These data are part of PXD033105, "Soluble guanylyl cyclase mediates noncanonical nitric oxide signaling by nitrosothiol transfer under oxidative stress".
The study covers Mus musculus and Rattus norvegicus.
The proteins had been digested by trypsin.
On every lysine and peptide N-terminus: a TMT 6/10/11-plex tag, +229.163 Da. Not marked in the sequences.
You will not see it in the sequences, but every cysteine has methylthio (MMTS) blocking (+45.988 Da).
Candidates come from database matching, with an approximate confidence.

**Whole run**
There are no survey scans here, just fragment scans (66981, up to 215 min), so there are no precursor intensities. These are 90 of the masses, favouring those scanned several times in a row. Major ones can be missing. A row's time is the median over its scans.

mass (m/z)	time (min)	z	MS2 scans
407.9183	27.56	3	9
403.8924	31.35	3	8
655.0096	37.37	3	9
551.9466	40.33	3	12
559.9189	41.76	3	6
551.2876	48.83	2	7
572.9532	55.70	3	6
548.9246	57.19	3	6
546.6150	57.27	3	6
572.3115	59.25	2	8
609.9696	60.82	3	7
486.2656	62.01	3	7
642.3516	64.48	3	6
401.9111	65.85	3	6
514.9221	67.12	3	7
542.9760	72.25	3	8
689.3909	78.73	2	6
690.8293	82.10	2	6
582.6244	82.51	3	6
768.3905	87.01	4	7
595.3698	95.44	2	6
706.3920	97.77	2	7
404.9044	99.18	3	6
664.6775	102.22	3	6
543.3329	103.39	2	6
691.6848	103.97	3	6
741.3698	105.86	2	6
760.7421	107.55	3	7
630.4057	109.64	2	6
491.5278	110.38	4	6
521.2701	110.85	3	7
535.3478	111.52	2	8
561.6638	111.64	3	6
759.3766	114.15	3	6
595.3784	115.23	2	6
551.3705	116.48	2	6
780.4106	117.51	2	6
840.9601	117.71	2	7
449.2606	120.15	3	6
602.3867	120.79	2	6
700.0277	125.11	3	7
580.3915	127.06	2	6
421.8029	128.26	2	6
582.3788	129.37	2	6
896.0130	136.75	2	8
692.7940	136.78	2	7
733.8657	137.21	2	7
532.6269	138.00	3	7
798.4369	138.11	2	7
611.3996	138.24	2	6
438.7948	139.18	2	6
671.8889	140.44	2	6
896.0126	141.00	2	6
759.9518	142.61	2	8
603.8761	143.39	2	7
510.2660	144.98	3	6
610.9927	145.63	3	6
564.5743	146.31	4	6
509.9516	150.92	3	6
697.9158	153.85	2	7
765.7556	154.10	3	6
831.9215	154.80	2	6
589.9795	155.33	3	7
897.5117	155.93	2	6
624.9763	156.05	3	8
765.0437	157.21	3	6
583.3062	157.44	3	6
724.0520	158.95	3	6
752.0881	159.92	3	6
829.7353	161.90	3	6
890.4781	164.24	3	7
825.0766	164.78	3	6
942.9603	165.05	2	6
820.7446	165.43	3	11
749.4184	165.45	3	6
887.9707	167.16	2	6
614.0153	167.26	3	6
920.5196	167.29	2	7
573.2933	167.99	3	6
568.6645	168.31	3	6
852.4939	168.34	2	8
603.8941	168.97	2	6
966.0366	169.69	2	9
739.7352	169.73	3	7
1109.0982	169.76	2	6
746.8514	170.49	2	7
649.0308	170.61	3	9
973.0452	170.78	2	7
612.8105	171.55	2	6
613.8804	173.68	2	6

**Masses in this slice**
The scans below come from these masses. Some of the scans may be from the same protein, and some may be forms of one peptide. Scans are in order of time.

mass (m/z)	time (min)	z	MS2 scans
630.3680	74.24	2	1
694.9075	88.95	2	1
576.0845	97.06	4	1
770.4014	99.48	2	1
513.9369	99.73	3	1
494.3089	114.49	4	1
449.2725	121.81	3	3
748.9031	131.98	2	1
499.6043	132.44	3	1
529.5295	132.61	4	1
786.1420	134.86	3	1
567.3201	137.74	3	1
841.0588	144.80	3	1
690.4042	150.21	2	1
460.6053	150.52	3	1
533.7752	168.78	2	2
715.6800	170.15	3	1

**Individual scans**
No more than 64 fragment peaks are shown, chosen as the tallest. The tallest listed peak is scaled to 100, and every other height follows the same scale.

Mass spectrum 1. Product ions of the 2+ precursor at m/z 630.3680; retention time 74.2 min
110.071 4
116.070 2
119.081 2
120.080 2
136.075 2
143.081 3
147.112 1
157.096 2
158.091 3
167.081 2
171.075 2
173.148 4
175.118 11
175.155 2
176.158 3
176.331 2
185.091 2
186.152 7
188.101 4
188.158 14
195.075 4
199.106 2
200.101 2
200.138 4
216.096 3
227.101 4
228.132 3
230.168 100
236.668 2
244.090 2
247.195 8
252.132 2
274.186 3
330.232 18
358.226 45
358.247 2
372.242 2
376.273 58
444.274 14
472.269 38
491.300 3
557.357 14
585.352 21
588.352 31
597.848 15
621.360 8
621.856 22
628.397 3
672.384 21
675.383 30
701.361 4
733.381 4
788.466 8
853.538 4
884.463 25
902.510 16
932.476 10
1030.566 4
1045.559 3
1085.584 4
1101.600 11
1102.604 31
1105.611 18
Fragment annotation:
376.27  y1 +K
491.30  y2 +D
588.35  y3 +P
675.38  y4 +S
788.47  y5 +I
902.51  y6 +N
358.23  b1 +Q
472.27  b2 +N
585.35  b3 +I
672.38  b4 +S
884.46  b6 +PD
330.23  a1
444.27  a2
557.36  a3
621.36  prec-H2O^2
621.86  prec-NH3^2
157.10  int(SP-CO)
167.08  int(SP-H2O)
185.09  int(SP)
200.14  int(NI-CO)
228.13  int(NI)
230.17  cleaved tag
Peptide matches:
#1 QNISPDK, probability 99%
Protein: Cytoplasmic dynein 1 heavy chain 1 (Dync1h1, P38650, Rattus norvegicus)

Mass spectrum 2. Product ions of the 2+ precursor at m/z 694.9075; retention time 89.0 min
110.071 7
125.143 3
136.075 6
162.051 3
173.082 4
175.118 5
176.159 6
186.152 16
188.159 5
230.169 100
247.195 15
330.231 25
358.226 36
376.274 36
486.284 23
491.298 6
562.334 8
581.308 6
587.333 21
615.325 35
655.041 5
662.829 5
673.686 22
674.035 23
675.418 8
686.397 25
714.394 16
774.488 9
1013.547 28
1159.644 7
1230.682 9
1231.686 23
Fragment annotation:
376.27  y1 +K
491.30  y2 +D
562.33  y3 +A
675.42  y4 +I
774.49  y5 +V
358.23  b1 +Q
486.28  b2 +Q
615.33  b3 +E
714.39  b4 +V
1013.55  b7 +IAD
330.23  a1
587.33  a3
686.40  prec-NH3^2
230.17  cleaved tag
Peptide matches:
#1 QQEVIADK, probability 99%
Protein: Cytoplasmic dynein 1 heavy chain 1 (Dync1h1, P38650, Rattus norvegicus)

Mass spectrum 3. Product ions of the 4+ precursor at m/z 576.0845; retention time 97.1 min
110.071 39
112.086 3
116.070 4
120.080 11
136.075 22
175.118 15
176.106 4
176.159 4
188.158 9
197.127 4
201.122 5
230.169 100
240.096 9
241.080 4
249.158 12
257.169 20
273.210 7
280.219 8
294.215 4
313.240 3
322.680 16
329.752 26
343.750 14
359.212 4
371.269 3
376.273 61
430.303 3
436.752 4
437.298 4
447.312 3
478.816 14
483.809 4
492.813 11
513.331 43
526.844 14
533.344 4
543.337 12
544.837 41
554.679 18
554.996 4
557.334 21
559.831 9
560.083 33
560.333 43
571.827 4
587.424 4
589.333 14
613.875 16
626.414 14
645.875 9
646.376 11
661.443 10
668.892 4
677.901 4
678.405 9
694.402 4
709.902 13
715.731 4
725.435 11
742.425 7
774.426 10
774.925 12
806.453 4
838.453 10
Fragment annotation:
376.27  y1 +K
513.33  y2 +H
257.17  y2^2
626.41  y3 +L
587.42  b1 +K
294.22  b1^2
343.75  b2^2 +V
589.33  b6^2
645.88  b7^2 +I
709.90  b8^2 +Q
774.43  b9^2 +E
838.45  b10^2 +Q
560.08  prec-CH4SO^4
571.83  prec-NH3^4
110.07  imm H
230.17  cleaved tag
560.33  prec-CH4SO^4 isotope
646.38  b7^2 isotope
774.93  b9^2 isotope
Peptide matches:
#1 KVM[+15.9949]SQEIQEQLHK, probability 99%
Protein: Cytoplasmic dynein 1 heavy chain 1 (Dync1h1, P38650, Rattus norvegicus)

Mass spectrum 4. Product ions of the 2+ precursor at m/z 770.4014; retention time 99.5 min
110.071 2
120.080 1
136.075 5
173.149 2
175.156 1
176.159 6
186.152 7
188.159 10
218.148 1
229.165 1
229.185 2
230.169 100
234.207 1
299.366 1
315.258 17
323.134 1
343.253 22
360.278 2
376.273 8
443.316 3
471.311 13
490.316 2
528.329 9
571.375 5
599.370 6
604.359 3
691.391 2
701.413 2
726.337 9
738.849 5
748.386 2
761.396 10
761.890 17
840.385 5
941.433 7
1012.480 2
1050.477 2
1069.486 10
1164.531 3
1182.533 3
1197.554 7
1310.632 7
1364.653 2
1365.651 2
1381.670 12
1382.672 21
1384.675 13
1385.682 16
Fragment annotation:
376.27  y1 +K
490.32  y2 +N
604.36  y3 +N
691.39  y4 +S
840.39  y5 +C
941.43  y6 +T
1012.48  y7 +A
1069.49  y8 +G
1197.55  y9 +Q
343.25  b1 +L
471.31  b2 +Q
528.33  b3 +G
599.37  b4 +A
1050.48  b8
1164.53  b9 +N
315.26  a1
443.32  a2
571.38  a4
761.40  prec-H2O^2
761.89  prec-NH3^2
230.17  cleaved tag
Peptide matches:
#1 LQGATCSNNK, probability 99%
Protein: Cytoplasmic dynein 1 heavy chain 1 (Dync1h1, P38650, Rattus norvegicus)

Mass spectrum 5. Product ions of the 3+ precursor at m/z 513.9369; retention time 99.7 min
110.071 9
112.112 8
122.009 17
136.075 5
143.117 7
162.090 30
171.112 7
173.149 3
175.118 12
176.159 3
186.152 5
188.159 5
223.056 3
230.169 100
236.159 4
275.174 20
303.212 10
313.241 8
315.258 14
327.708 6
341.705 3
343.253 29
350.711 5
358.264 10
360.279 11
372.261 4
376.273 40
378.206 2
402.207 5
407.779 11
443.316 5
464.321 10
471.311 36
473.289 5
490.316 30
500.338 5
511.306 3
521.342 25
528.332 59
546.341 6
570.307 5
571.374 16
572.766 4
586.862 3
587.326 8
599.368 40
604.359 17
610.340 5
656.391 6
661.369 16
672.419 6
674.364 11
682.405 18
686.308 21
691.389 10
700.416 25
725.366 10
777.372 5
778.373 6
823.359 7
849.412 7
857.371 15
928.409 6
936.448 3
The same neutral mass as scan 4, in a different charge state and at about the same time. Recurring here: that scan's b1, b2, b3, b4, y1, y2, y3 and y4.
Fragment annotation:
376.27  y1 +K
490.32  y2 +N
604.36  y3 +N
691.39  y4 +S
343.25  b1 +L
471.31  b2 +Q
528.33  b3 +G
599.37  b4 +A
700.42  b5 +T
849.41  b6 +C
936.45  b7 +S
358.26  y1-H2O
473.29  y2-NH3
587.33  y3-NH3
674.36  y4-NH3
823.36  y5-NH3
511.31  b3-NH3
682.41  b5-H2O
315.26  a1
443.32  a2
500.34  a3
571.37  a4
672.42  a5
230.17  cleaved tag
Peptide matches:
#1 LQGATCSNNK, probability 99%
Protein: Cytoplasmic dynein 1 heavy chain 1 (Dync1h1, P38650, Rattus norvegicus)

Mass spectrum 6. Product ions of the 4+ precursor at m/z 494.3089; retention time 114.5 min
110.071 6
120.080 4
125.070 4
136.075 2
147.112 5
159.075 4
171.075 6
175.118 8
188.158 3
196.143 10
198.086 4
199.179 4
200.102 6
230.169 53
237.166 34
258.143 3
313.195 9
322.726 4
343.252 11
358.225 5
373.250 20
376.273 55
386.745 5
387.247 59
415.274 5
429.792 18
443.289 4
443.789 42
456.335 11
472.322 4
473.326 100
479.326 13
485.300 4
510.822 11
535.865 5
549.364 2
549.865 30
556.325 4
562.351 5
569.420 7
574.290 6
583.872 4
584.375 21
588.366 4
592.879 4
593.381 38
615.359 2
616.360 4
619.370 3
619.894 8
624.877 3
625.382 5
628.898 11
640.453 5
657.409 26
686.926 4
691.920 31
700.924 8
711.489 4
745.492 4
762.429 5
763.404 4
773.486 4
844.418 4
Fragment annotation:
376.27  y1 +K
473.33  y2 +P
237.17  y2^2
322.73  b2^2 +GK
773.49  b3 +E
387.25  b3^2
443.79  b4^2 +I
549.87  b6^2 +VL
593.38  b7^2 +S
628.90  b8^2 +A
657.41  b9^2 +G
700.92  b10^2 +S
584.38  b7-H2O^2
619.89  b8-H2O^2
691.92  b10-H2O^2
745.49  a3
159.08  int(SA)
230.17  cleaved tag
Peptide matches:
#1 GKEIVLSAGSTPK, probability 99%
Protein: Cytoplasmic dynein 1 heavy chain 1 (Dync1h1, P38650, Rattus norvegicus)

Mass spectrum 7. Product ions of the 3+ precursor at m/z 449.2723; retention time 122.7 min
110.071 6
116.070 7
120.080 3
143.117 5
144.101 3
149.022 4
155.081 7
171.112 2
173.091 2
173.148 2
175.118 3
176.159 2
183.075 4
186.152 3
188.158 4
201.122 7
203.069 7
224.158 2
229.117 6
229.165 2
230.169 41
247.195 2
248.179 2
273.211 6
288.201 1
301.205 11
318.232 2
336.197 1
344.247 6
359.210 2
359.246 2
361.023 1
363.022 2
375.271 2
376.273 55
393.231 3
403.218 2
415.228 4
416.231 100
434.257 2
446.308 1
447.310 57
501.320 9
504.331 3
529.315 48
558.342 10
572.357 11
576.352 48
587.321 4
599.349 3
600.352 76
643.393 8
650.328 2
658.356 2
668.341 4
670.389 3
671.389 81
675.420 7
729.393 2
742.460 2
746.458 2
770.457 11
Fragment annotation:
376.27  y1 +K
447.31  y2 +A
224.16  y2^2
576.35  y3 +E
675.42  y4 +V
746.46  y5 +A
301.21  b1 +A
416.23  b2 +D
529.32  b3 +L
600.35  b4 +A
671.39  b5 +A
770.46  b6 +V
359.25  y1-NH3
558.34  y3-H2O
273.21  a1
501.32  a3
572.36  a4
643.39  a5
742.46  a6
143.12  int(AV-CO)
171.11  int(AV)
201.12  int(DL-CO)
229.12  int(DL)
230.17  cleaved tag
Peptide matches:
#1 ADLAAVEAK, probability 99%
Protein: Cytoplasmic dynein 1 heavy chain 1 (Dync1h1, P38650, Rattus norvegicus)

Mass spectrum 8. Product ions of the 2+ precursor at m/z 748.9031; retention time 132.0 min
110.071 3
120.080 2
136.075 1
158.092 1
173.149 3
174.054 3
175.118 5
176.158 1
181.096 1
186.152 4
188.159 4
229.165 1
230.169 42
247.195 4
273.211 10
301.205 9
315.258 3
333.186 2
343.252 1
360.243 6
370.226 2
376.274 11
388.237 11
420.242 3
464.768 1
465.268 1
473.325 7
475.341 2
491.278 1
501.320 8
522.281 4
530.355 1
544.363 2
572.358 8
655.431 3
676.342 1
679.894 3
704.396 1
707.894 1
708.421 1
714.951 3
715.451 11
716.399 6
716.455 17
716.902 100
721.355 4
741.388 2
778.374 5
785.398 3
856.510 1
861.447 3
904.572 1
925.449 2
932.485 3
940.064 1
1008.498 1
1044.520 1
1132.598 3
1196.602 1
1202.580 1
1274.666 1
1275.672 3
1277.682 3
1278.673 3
Fragment annotation:
376.27  y1 +K
475.34  y2 +V
925.45  y6
1196.60  y9 +SLA
301.21  b1 +A
388.24  b2 +S
501.32  b3 +L
572.36  b4 +A
721.36  b5 +C
778.37  b6 +G
655.43  y4-CH4SO
861.45  y6-CH4SO
932.49  y7-CH4SO
1132.60  y9-CH4SO
370.23  b2-H2O
273.21  a1
360.24  a2
473.33  a3
544.36  a4
716.90  prec-CH4SO^2
230.17  cleaved tag
Peptide matches:
#1 ASLACGPM[+15.9949]VK, probability 99%
Protein: Cytoplasmic dynein 1 heavy chain 1 (Dync1h1, P38650, Rattus norvegicus)

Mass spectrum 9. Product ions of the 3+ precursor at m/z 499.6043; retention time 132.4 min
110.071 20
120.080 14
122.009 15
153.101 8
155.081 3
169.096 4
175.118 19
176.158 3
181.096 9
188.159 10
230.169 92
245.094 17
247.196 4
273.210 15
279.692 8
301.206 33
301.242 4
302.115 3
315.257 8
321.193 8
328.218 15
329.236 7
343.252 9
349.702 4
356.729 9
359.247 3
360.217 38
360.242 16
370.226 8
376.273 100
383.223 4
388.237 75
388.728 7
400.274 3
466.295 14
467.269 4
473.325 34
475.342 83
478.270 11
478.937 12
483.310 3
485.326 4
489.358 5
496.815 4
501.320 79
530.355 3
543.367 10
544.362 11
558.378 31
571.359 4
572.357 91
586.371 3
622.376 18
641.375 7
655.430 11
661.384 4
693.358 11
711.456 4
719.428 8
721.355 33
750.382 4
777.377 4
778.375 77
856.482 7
Same neutral mass as scan 8, at another charge and at about the same time. Shared peaks include that scan's b1, b2, b3, b4, b5, b6, y1 and y2.
Fragment annotation:
376.27  y1 +K
475.34  y2 +V
622.38  y3 +M[+15.9949]
719.43  y4 +P
360.22  y4^2
388.73  y5^2 +G
301.21  b1 +A
388.24  b2 +S
501.32  b3 +L
572.36  b4 +A
721.36  b5 +C
778.38  b6 +G
359.25  y1-NH3
558.38  y3-CH4SO
655.43  y4-CH4SO
328.22  y4-CH4SO^2
356.73  y5-CH4SO^2
370.23  b2-H2O
483.31  b3-H2O
273.21  a1
360.24  a2
473.33  a3
544.36  a4
693.36  a5
750.38  a6
478.27  prec-CH4SO^3
155.08  int(GP)
245.09  int(PM[+15.9949])
302.12  int(GPM[+15.9949])
230.17  cleaved tag
Peptide matches:
#1 ASLACGPM[+15.9949]VK, probability 99%
Protein: Cytoplasmic dynein 1 heavy chain 1 (Dync1h1, P38650, Rattus norvegicus)

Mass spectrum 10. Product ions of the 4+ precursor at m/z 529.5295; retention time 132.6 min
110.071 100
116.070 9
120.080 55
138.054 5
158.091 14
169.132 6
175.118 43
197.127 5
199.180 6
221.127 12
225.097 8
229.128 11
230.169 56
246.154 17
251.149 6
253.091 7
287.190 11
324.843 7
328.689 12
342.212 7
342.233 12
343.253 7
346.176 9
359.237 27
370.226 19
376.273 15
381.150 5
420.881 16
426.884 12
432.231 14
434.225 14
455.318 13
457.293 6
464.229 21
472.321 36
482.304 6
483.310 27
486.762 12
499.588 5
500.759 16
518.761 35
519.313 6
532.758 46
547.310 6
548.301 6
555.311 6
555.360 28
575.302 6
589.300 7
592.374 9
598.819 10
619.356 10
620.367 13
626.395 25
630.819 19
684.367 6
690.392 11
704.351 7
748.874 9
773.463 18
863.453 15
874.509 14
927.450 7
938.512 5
Fragment annotation:
175.12  y1 +R
246.15  y2 +A
359.24  y3 +L
472.32  y4 +L
619.36  y5 +M[+15.9949]
690.39  y6 +A
938.51  y8 +TF
287.19  b1 +G
434.23  b2 +M[+15.9949]
547.31  b3 +L
684.37  b4 +H
927.45  b6 +QD
464.23  b6^2
532.76  b7^2 +H
589.30  b8^2 +I
426.88  b9^3 +T
748.87  b11^2 +FA
499.59  b11^3
158.09  y1-NH3
229.13  y2-NH3
342.21  y3-NH3
555.36  y5-CH4SO
626.40  y6-CH4SO
773.46  y7-CH4SO
874.51  y8-CH4SO
370.23  b2-CH4SO
483.31  b3-CH4SO
620.37  b4-CH4SO
863.45  b6-CH4SO
630.82  b9-H2O^2
704.35  b10-H2O^2
519.31  a3
225.10  int(DH-CO)
251.15  int(LH)
253.09  int(DH)
381.15  int(HQD)
110.07  imm H
120.08  imm F
230.17  cleaved tag
Peptide matches:
#1 GM[+15.9949]LHQDHITFAM[+15.9949]LLAR, probability 99%
Protein: Cytoplasmic dynein 1 heavy chain 1 (Dync1h1, P38650, Rattus norvegicus)

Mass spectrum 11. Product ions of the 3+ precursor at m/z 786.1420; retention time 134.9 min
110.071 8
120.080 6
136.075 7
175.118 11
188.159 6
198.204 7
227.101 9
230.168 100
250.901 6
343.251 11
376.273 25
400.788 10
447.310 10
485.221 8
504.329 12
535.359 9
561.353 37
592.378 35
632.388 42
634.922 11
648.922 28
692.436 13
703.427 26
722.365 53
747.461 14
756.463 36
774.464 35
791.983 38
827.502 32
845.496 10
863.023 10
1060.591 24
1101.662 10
Fragment annotation:
376.27  y1 +K
447.31  y2 +A
504.33  y3 +G
561.35  y4 +G
632.39  y5 +A
703.43  y6 +A
774.46  y7 +A
845.50  y8 +A
1060.59  y10 +SQ
343.25  b1 +I
535.36  b5^2
592.38  b6^2 +N
648.92  b7^2 +I
692.44  b8^2 +S
756.46  b9^2 +Q
791.98  b10^2 +A
827.50  b11^2 +A
863.02  b12^2 +A
747.46  b9-H2O^2
230.17  cleaved tag
Peptide matches:
#1 IKQLQNISQAAAAGGAK, probability 99%
Protein: Cytoplasmic dynein 1 heavy chain 1 (Dync1h1, P38650, Rattus norvegicus)

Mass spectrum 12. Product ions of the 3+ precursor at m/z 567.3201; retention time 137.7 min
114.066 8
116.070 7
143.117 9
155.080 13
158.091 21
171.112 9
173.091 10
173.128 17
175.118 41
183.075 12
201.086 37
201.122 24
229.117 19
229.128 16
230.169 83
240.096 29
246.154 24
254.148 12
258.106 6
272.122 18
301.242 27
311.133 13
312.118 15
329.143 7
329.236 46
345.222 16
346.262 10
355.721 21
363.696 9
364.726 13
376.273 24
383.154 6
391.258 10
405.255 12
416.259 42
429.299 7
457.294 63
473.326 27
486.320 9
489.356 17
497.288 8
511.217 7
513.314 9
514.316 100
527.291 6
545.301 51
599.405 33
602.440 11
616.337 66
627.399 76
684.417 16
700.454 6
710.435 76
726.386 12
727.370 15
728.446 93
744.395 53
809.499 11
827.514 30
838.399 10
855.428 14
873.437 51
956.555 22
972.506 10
Fragment annotation:
175.12  y1 +R
246.15  y2 +A
345.22  y3 +V
416.26  y4 +A
545.30  y5 +E
616.34  y6 +A
744.40  y7 +Q
873.44  y8 +E
972.51  y9 +V
329.24  b1 +V
457.29  b2 +Q
514.32  b3 +G
627.40  b4 +L
728.45  b5 +T
827.51  b6 +V
956.56  b7 +E
158.09  y1-NH3
229.13  y2-NH3
527.29  y5-H2O
726.39  y7-H2O
727.37  y7-NH3
363.70  y7-H2O^2
855.43  y8-H2O
497.29  b3-NH3
710.44  b5-H2O
809.50  b6-H2O
301.24  a1
429.30  a2
486.32  a3
599.41  a4
700.45  a5
143.12  int(GL-CO)
171.11  int(GL)
173.09  int(AE-CO)
173.13  int(TV-CO)
183.08  int(AE-H2O)
201.09  int(AE)
201.12  int(TV)
229.12  int(VE)
240.10  int(EQ-H2O)
258.11  int(EQ)
272.12  int(AEA)
311.13  int(EQA-H2O)
329.14  int(EQA)
230.17  cleaved tag
Peptide matches:
#1 VQGLTVEQAEAVAR, probability 99%
Protein: Cytoplasmic dynein 1 heavy chain 1 (Dync1h1, P38650, Rattus norvegicus)

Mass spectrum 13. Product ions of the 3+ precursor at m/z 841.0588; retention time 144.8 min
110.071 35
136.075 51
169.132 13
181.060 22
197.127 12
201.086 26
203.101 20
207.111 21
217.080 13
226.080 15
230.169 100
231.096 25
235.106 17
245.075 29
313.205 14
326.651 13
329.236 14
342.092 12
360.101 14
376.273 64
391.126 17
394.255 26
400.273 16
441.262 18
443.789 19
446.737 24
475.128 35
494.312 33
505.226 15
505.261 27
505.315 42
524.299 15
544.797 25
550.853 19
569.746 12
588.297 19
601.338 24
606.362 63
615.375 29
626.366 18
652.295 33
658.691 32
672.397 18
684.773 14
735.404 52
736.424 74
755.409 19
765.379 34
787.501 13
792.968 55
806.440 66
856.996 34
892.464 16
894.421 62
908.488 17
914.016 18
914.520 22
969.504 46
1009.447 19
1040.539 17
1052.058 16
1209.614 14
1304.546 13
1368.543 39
Fragment annotation:
376.27  y1 +K
505.32  y2 +E
606.36  y3 +T
735.40  y4 +E
806.44  y5 +A
969.50  y6 +Y
1040.54  y7 +A
505.26  b2 +M[+15.9949]Q
652.30  b3 +M[+15.9949]
765.38  b4 +L
894.42  b5 +E
1009.45  b6 +D
1368.54  b9 +EDD
441.26  b2-CH4SO
588.30  b3-CH4SO
1304.55  b9-CH4SO
342.09  int(DED-H2O)
360.10  int(DED)
475.13  int(DEDD)
136.08  imm Y
230.17  cleaved tag
Peptide matches:
#1 M[+15.9949]QM[+15.9949]LEDEDDLAYAETEK, probability 99%
Protein: Cytoplasmic dynein 1 heavy chain 1 (Dync1h1, P38650, Rattus norvegicus)

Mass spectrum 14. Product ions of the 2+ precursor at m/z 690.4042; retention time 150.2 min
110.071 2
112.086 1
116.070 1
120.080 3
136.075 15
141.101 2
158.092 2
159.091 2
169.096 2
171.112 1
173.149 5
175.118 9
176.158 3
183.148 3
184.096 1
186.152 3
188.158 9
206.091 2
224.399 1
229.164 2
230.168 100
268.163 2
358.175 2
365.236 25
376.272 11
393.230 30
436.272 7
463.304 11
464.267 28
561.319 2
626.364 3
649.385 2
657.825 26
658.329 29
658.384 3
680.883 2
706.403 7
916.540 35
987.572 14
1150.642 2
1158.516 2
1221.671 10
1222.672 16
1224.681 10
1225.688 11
Fragment annotation:
376.27  y1 +K
463.30  y2 +S
649.39  y3 +W
706.40  y4 +G
916.54  y6 +PL
987.57  y7 +A
393.23  b1 +Y
464.27  b2 +A
561.32  b3 +P
365.24  a1
436.27  a2
141.10  int(AP-CO)
169.10  int(AP)
171.11  int(LG)
268.16  int(PLG)
136.08  imm Y
159.09  imm W
230.17  cleaved tag
Peptide matches:
#1 YAPLGWSK, probability 99%
Protein: Cytoplasmic dynein 1 heavy chain 1 (Dync1h1, P38650, Rattus norvegicus)

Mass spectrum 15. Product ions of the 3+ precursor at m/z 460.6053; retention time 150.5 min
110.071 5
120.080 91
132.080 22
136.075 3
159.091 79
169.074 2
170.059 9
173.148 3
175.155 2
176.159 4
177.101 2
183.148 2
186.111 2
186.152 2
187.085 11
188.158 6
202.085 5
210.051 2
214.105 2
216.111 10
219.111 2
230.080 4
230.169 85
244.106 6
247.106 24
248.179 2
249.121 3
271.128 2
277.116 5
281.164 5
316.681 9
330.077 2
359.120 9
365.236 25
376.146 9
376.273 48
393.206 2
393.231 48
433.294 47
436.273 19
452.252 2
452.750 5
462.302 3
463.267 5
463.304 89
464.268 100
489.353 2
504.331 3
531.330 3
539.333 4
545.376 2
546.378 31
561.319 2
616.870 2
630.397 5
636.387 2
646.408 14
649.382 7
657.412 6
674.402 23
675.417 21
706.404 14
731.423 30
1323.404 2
The same neutral mass as scan 14, at another charge and at about the same time. The peaks in common include scan 14's b1, b2, b3, y1, y2, y3 and y4.
Fragment annotation:
376.27  y1 +K
463.30  y2 +S
649.38  y3 +W
706.40  y4 +G
393.23  b1 +Y
464.27  b2 +A
561.32  b3 +P
674.40  b4 +L
731.42  b5 +G
316.68  y3-NH3^2
365.24  a1
436.27  a2
646.41  a4
216.11  int(GW-CO)
244.11  int(GW)
136.08  imm Y
159.09  imm W
230.17  cleaved tag
Peptide matches:
#1 YAPLGWSK, probability 99%
Protein: Cytoplasmic dynein 1 heavy chain 1 (Dync1h1, P38650, Rattus norvegicus)

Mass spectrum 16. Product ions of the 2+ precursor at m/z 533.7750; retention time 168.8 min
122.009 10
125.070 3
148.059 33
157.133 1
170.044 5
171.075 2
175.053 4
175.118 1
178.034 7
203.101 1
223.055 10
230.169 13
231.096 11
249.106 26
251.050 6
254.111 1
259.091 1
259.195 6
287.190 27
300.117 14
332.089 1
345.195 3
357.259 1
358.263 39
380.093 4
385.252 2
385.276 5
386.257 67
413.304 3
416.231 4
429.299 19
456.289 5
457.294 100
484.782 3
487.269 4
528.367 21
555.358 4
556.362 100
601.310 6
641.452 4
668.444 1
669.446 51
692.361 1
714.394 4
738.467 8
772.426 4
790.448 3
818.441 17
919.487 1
Fragment annotation:
148.06  y1 +E
249.11  y2 +T
287.19  b1 +G
386.26  b2 +V
457.29  b3 +A
556.36  b4 +V
669.45  b5 +L
818.44  b6 +C
919.49  b7 +T
231.10  y2-H2O
380.09  y3-H2O
259.20  a1
358.26  a2
429.30  a3
528.37  a4
641.45  a5
790.45  a6
223.06  int(CT-CO)
251.05  int(CT)
230.17  cleaved tag
Peptide matches:
#1 GVAVLCTE, probability 99%
Protein: Cytoplasmic dynein 1 heavy chain 1 (Dync1h1, P38650, Rattus norvegicus)
Another precursor seems to contribute: DAANLLNDALAIR, 3+, precursor 533.64. Ions: y1 175.12, b2 416.23, b3 487.27, b4 601.31, b5 714.39, y7 772.43

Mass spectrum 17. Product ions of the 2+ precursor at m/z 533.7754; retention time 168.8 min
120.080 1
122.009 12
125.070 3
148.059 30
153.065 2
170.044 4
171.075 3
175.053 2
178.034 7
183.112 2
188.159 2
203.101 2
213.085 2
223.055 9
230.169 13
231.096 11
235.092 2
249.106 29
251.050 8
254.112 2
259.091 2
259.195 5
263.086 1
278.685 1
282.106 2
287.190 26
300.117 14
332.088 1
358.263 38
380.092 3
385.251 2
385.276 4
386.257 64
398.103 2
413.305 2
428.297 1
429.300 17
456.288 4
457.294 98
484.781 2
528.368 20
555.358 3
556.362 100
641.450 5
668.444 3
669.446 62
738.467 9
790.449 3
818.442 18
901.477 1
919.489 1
Same precursor as scan 16 and at about the same time. Recurring here: scan 16's b2, b3, b4, b5, b6, b7, y1 and y2.
Fragment annotation:
148.06  y1 +E
249.11  y2 +T
398.10  y3 +C
287.19  b1 +G
386.26  b2 +V
457.29  b3 +A
556.36  b4 +V
669.45  b5 +L
818.44  b6 +C
919.49  b7 +T
231.10  y2-H2O
380.09  y3-H2O
901.48  b7-H2O
259.20  a1
358.26  a2
429.30  a3
528.37  a4
641.45  a5
790.45  a6
223.06  int(CT-CO)
235.09  int(LC-CO)
251.05  int(CT)
263.09  int(LC)
230.17  cleaved tag
Peptide matches:
#1 GVAVLCTE, probability 99%
Protein: Cytoplasmic dynein 1 heavy chain 1 (Dync1h1, P38650, Rattus norvegicus)

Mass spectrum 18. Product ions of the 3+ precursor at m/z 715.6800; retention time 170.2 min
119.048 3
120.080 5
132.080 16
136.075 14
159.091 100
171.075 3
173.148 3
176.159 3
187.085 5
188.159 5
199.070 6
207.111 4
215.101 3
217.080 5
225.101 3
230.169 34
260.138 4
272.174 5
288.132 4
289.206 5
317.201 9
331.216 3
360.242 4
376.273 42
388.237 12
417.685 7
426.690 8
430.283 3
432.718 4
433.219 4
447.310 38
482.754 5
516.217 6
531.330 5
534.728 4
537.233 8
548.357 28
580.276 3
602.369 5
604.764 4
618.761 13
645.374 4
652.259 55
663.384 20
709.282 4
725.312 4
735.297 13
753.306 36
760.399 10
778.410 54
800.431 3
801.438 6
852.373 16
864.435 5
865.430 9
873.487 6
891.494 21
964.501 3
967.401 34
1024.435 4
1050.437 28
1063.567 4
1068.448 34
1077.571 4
Fragment annotation:
376.27  y1 +K
447.31  y2 +A
548.36  y3 +T
663.38  y4 +D
778.41  y5 +D
891.49  y6 +L
1077.57  y7 +W
317.20  b1 +S
388.24  b2 +A
537.23  b3 +C
652.26  b4 +D
753.31  b5 +T
852.37  b6 +V
967.40  b7 +D
1068.45  b8 +T
430.28  y2-NH3
531.33  y3-NH3
645.37  y4-H2O
760.40  y5-H2O
873.49  y6-H2O
735.30  b5-H2O
1050.44  b8-H2O
289.21  a1
360.24  a2
725.31  a5
199.07  int(DT-H2O)
215.10  int(VD)
217.08  int(DT)
260.14  int(TW-CO)
288.13  int(TW)
159.09  imm W
230.17  cleaved tag
Peptide matches:
#1 SACDTVDTWLDDTAK, probability 99%
Protein: Cytoplasmic dynein 1 heavy chain 1 (Dync1h1, P38650, Rattus norvegicus)

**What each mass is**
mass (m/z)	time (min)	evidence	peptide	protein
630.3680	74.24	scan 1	QNISPDK	Dync1h1
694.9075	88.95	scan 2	QQEVIADK	Dync1h1
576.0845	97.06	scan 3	KVM[+15.9949]SQEIQEQLHK	Dync1h1
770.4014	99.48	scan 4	LQGATCSNNK	Dync1h1
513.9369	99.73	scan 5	LQGATCSNNK	Dync1h1
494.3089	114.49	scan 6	GKEIVLSAGSTPK	Dync1h1
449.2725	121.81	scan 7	ADLAAVEAK	Dync1h1
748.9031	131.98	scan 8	ASLACGPM[+15.9949]VK	Dync1h1
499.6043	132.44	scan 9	ASLACGPM[+15.9949]VK	Dync1h1
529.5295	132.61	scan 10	GM[+15.9949]LHQDHITFAM[+15.9949]LLAR	Dync1h1
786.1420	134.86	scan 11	IKQLQNISQAAAAGGAK	Dync1h1
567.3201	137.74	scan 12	VQGLTVEQAEAVAR	Dync1h1
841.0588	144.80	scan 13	M[+15.9949]QM[+15.9949]LEDEDDLAYAETEK	Dync1h1
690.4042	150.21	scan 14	YAPLGWSK	Dync1h1
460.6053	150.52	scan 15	YAPLGWSK	Dync1h1
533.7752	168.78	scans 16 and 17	GVAVLCTE	Dync1h1
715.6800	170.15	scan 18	SACDTVDTWLDDTAK	Dync1h1

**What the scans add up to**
- Scans 1, 2, 3, 4, 5, 6, 7, 8, 9, 10, 11, 12, 13, 14, 15, 16, 17 and 18: 14 peptides of Cytoplasmic dynein 1 heavy chain 1 (Dync1h1, P38650, Rattus norvegicus). These scans cover residues 3252-3272, 3383-3392, 3461-3469, 3872-3887, 3909-3935, 4194-4201, 4212-4226, 4229-4235, 4344-4360, 4484-4500, 4563-4572 and 4637-4644 of its 4644 residues.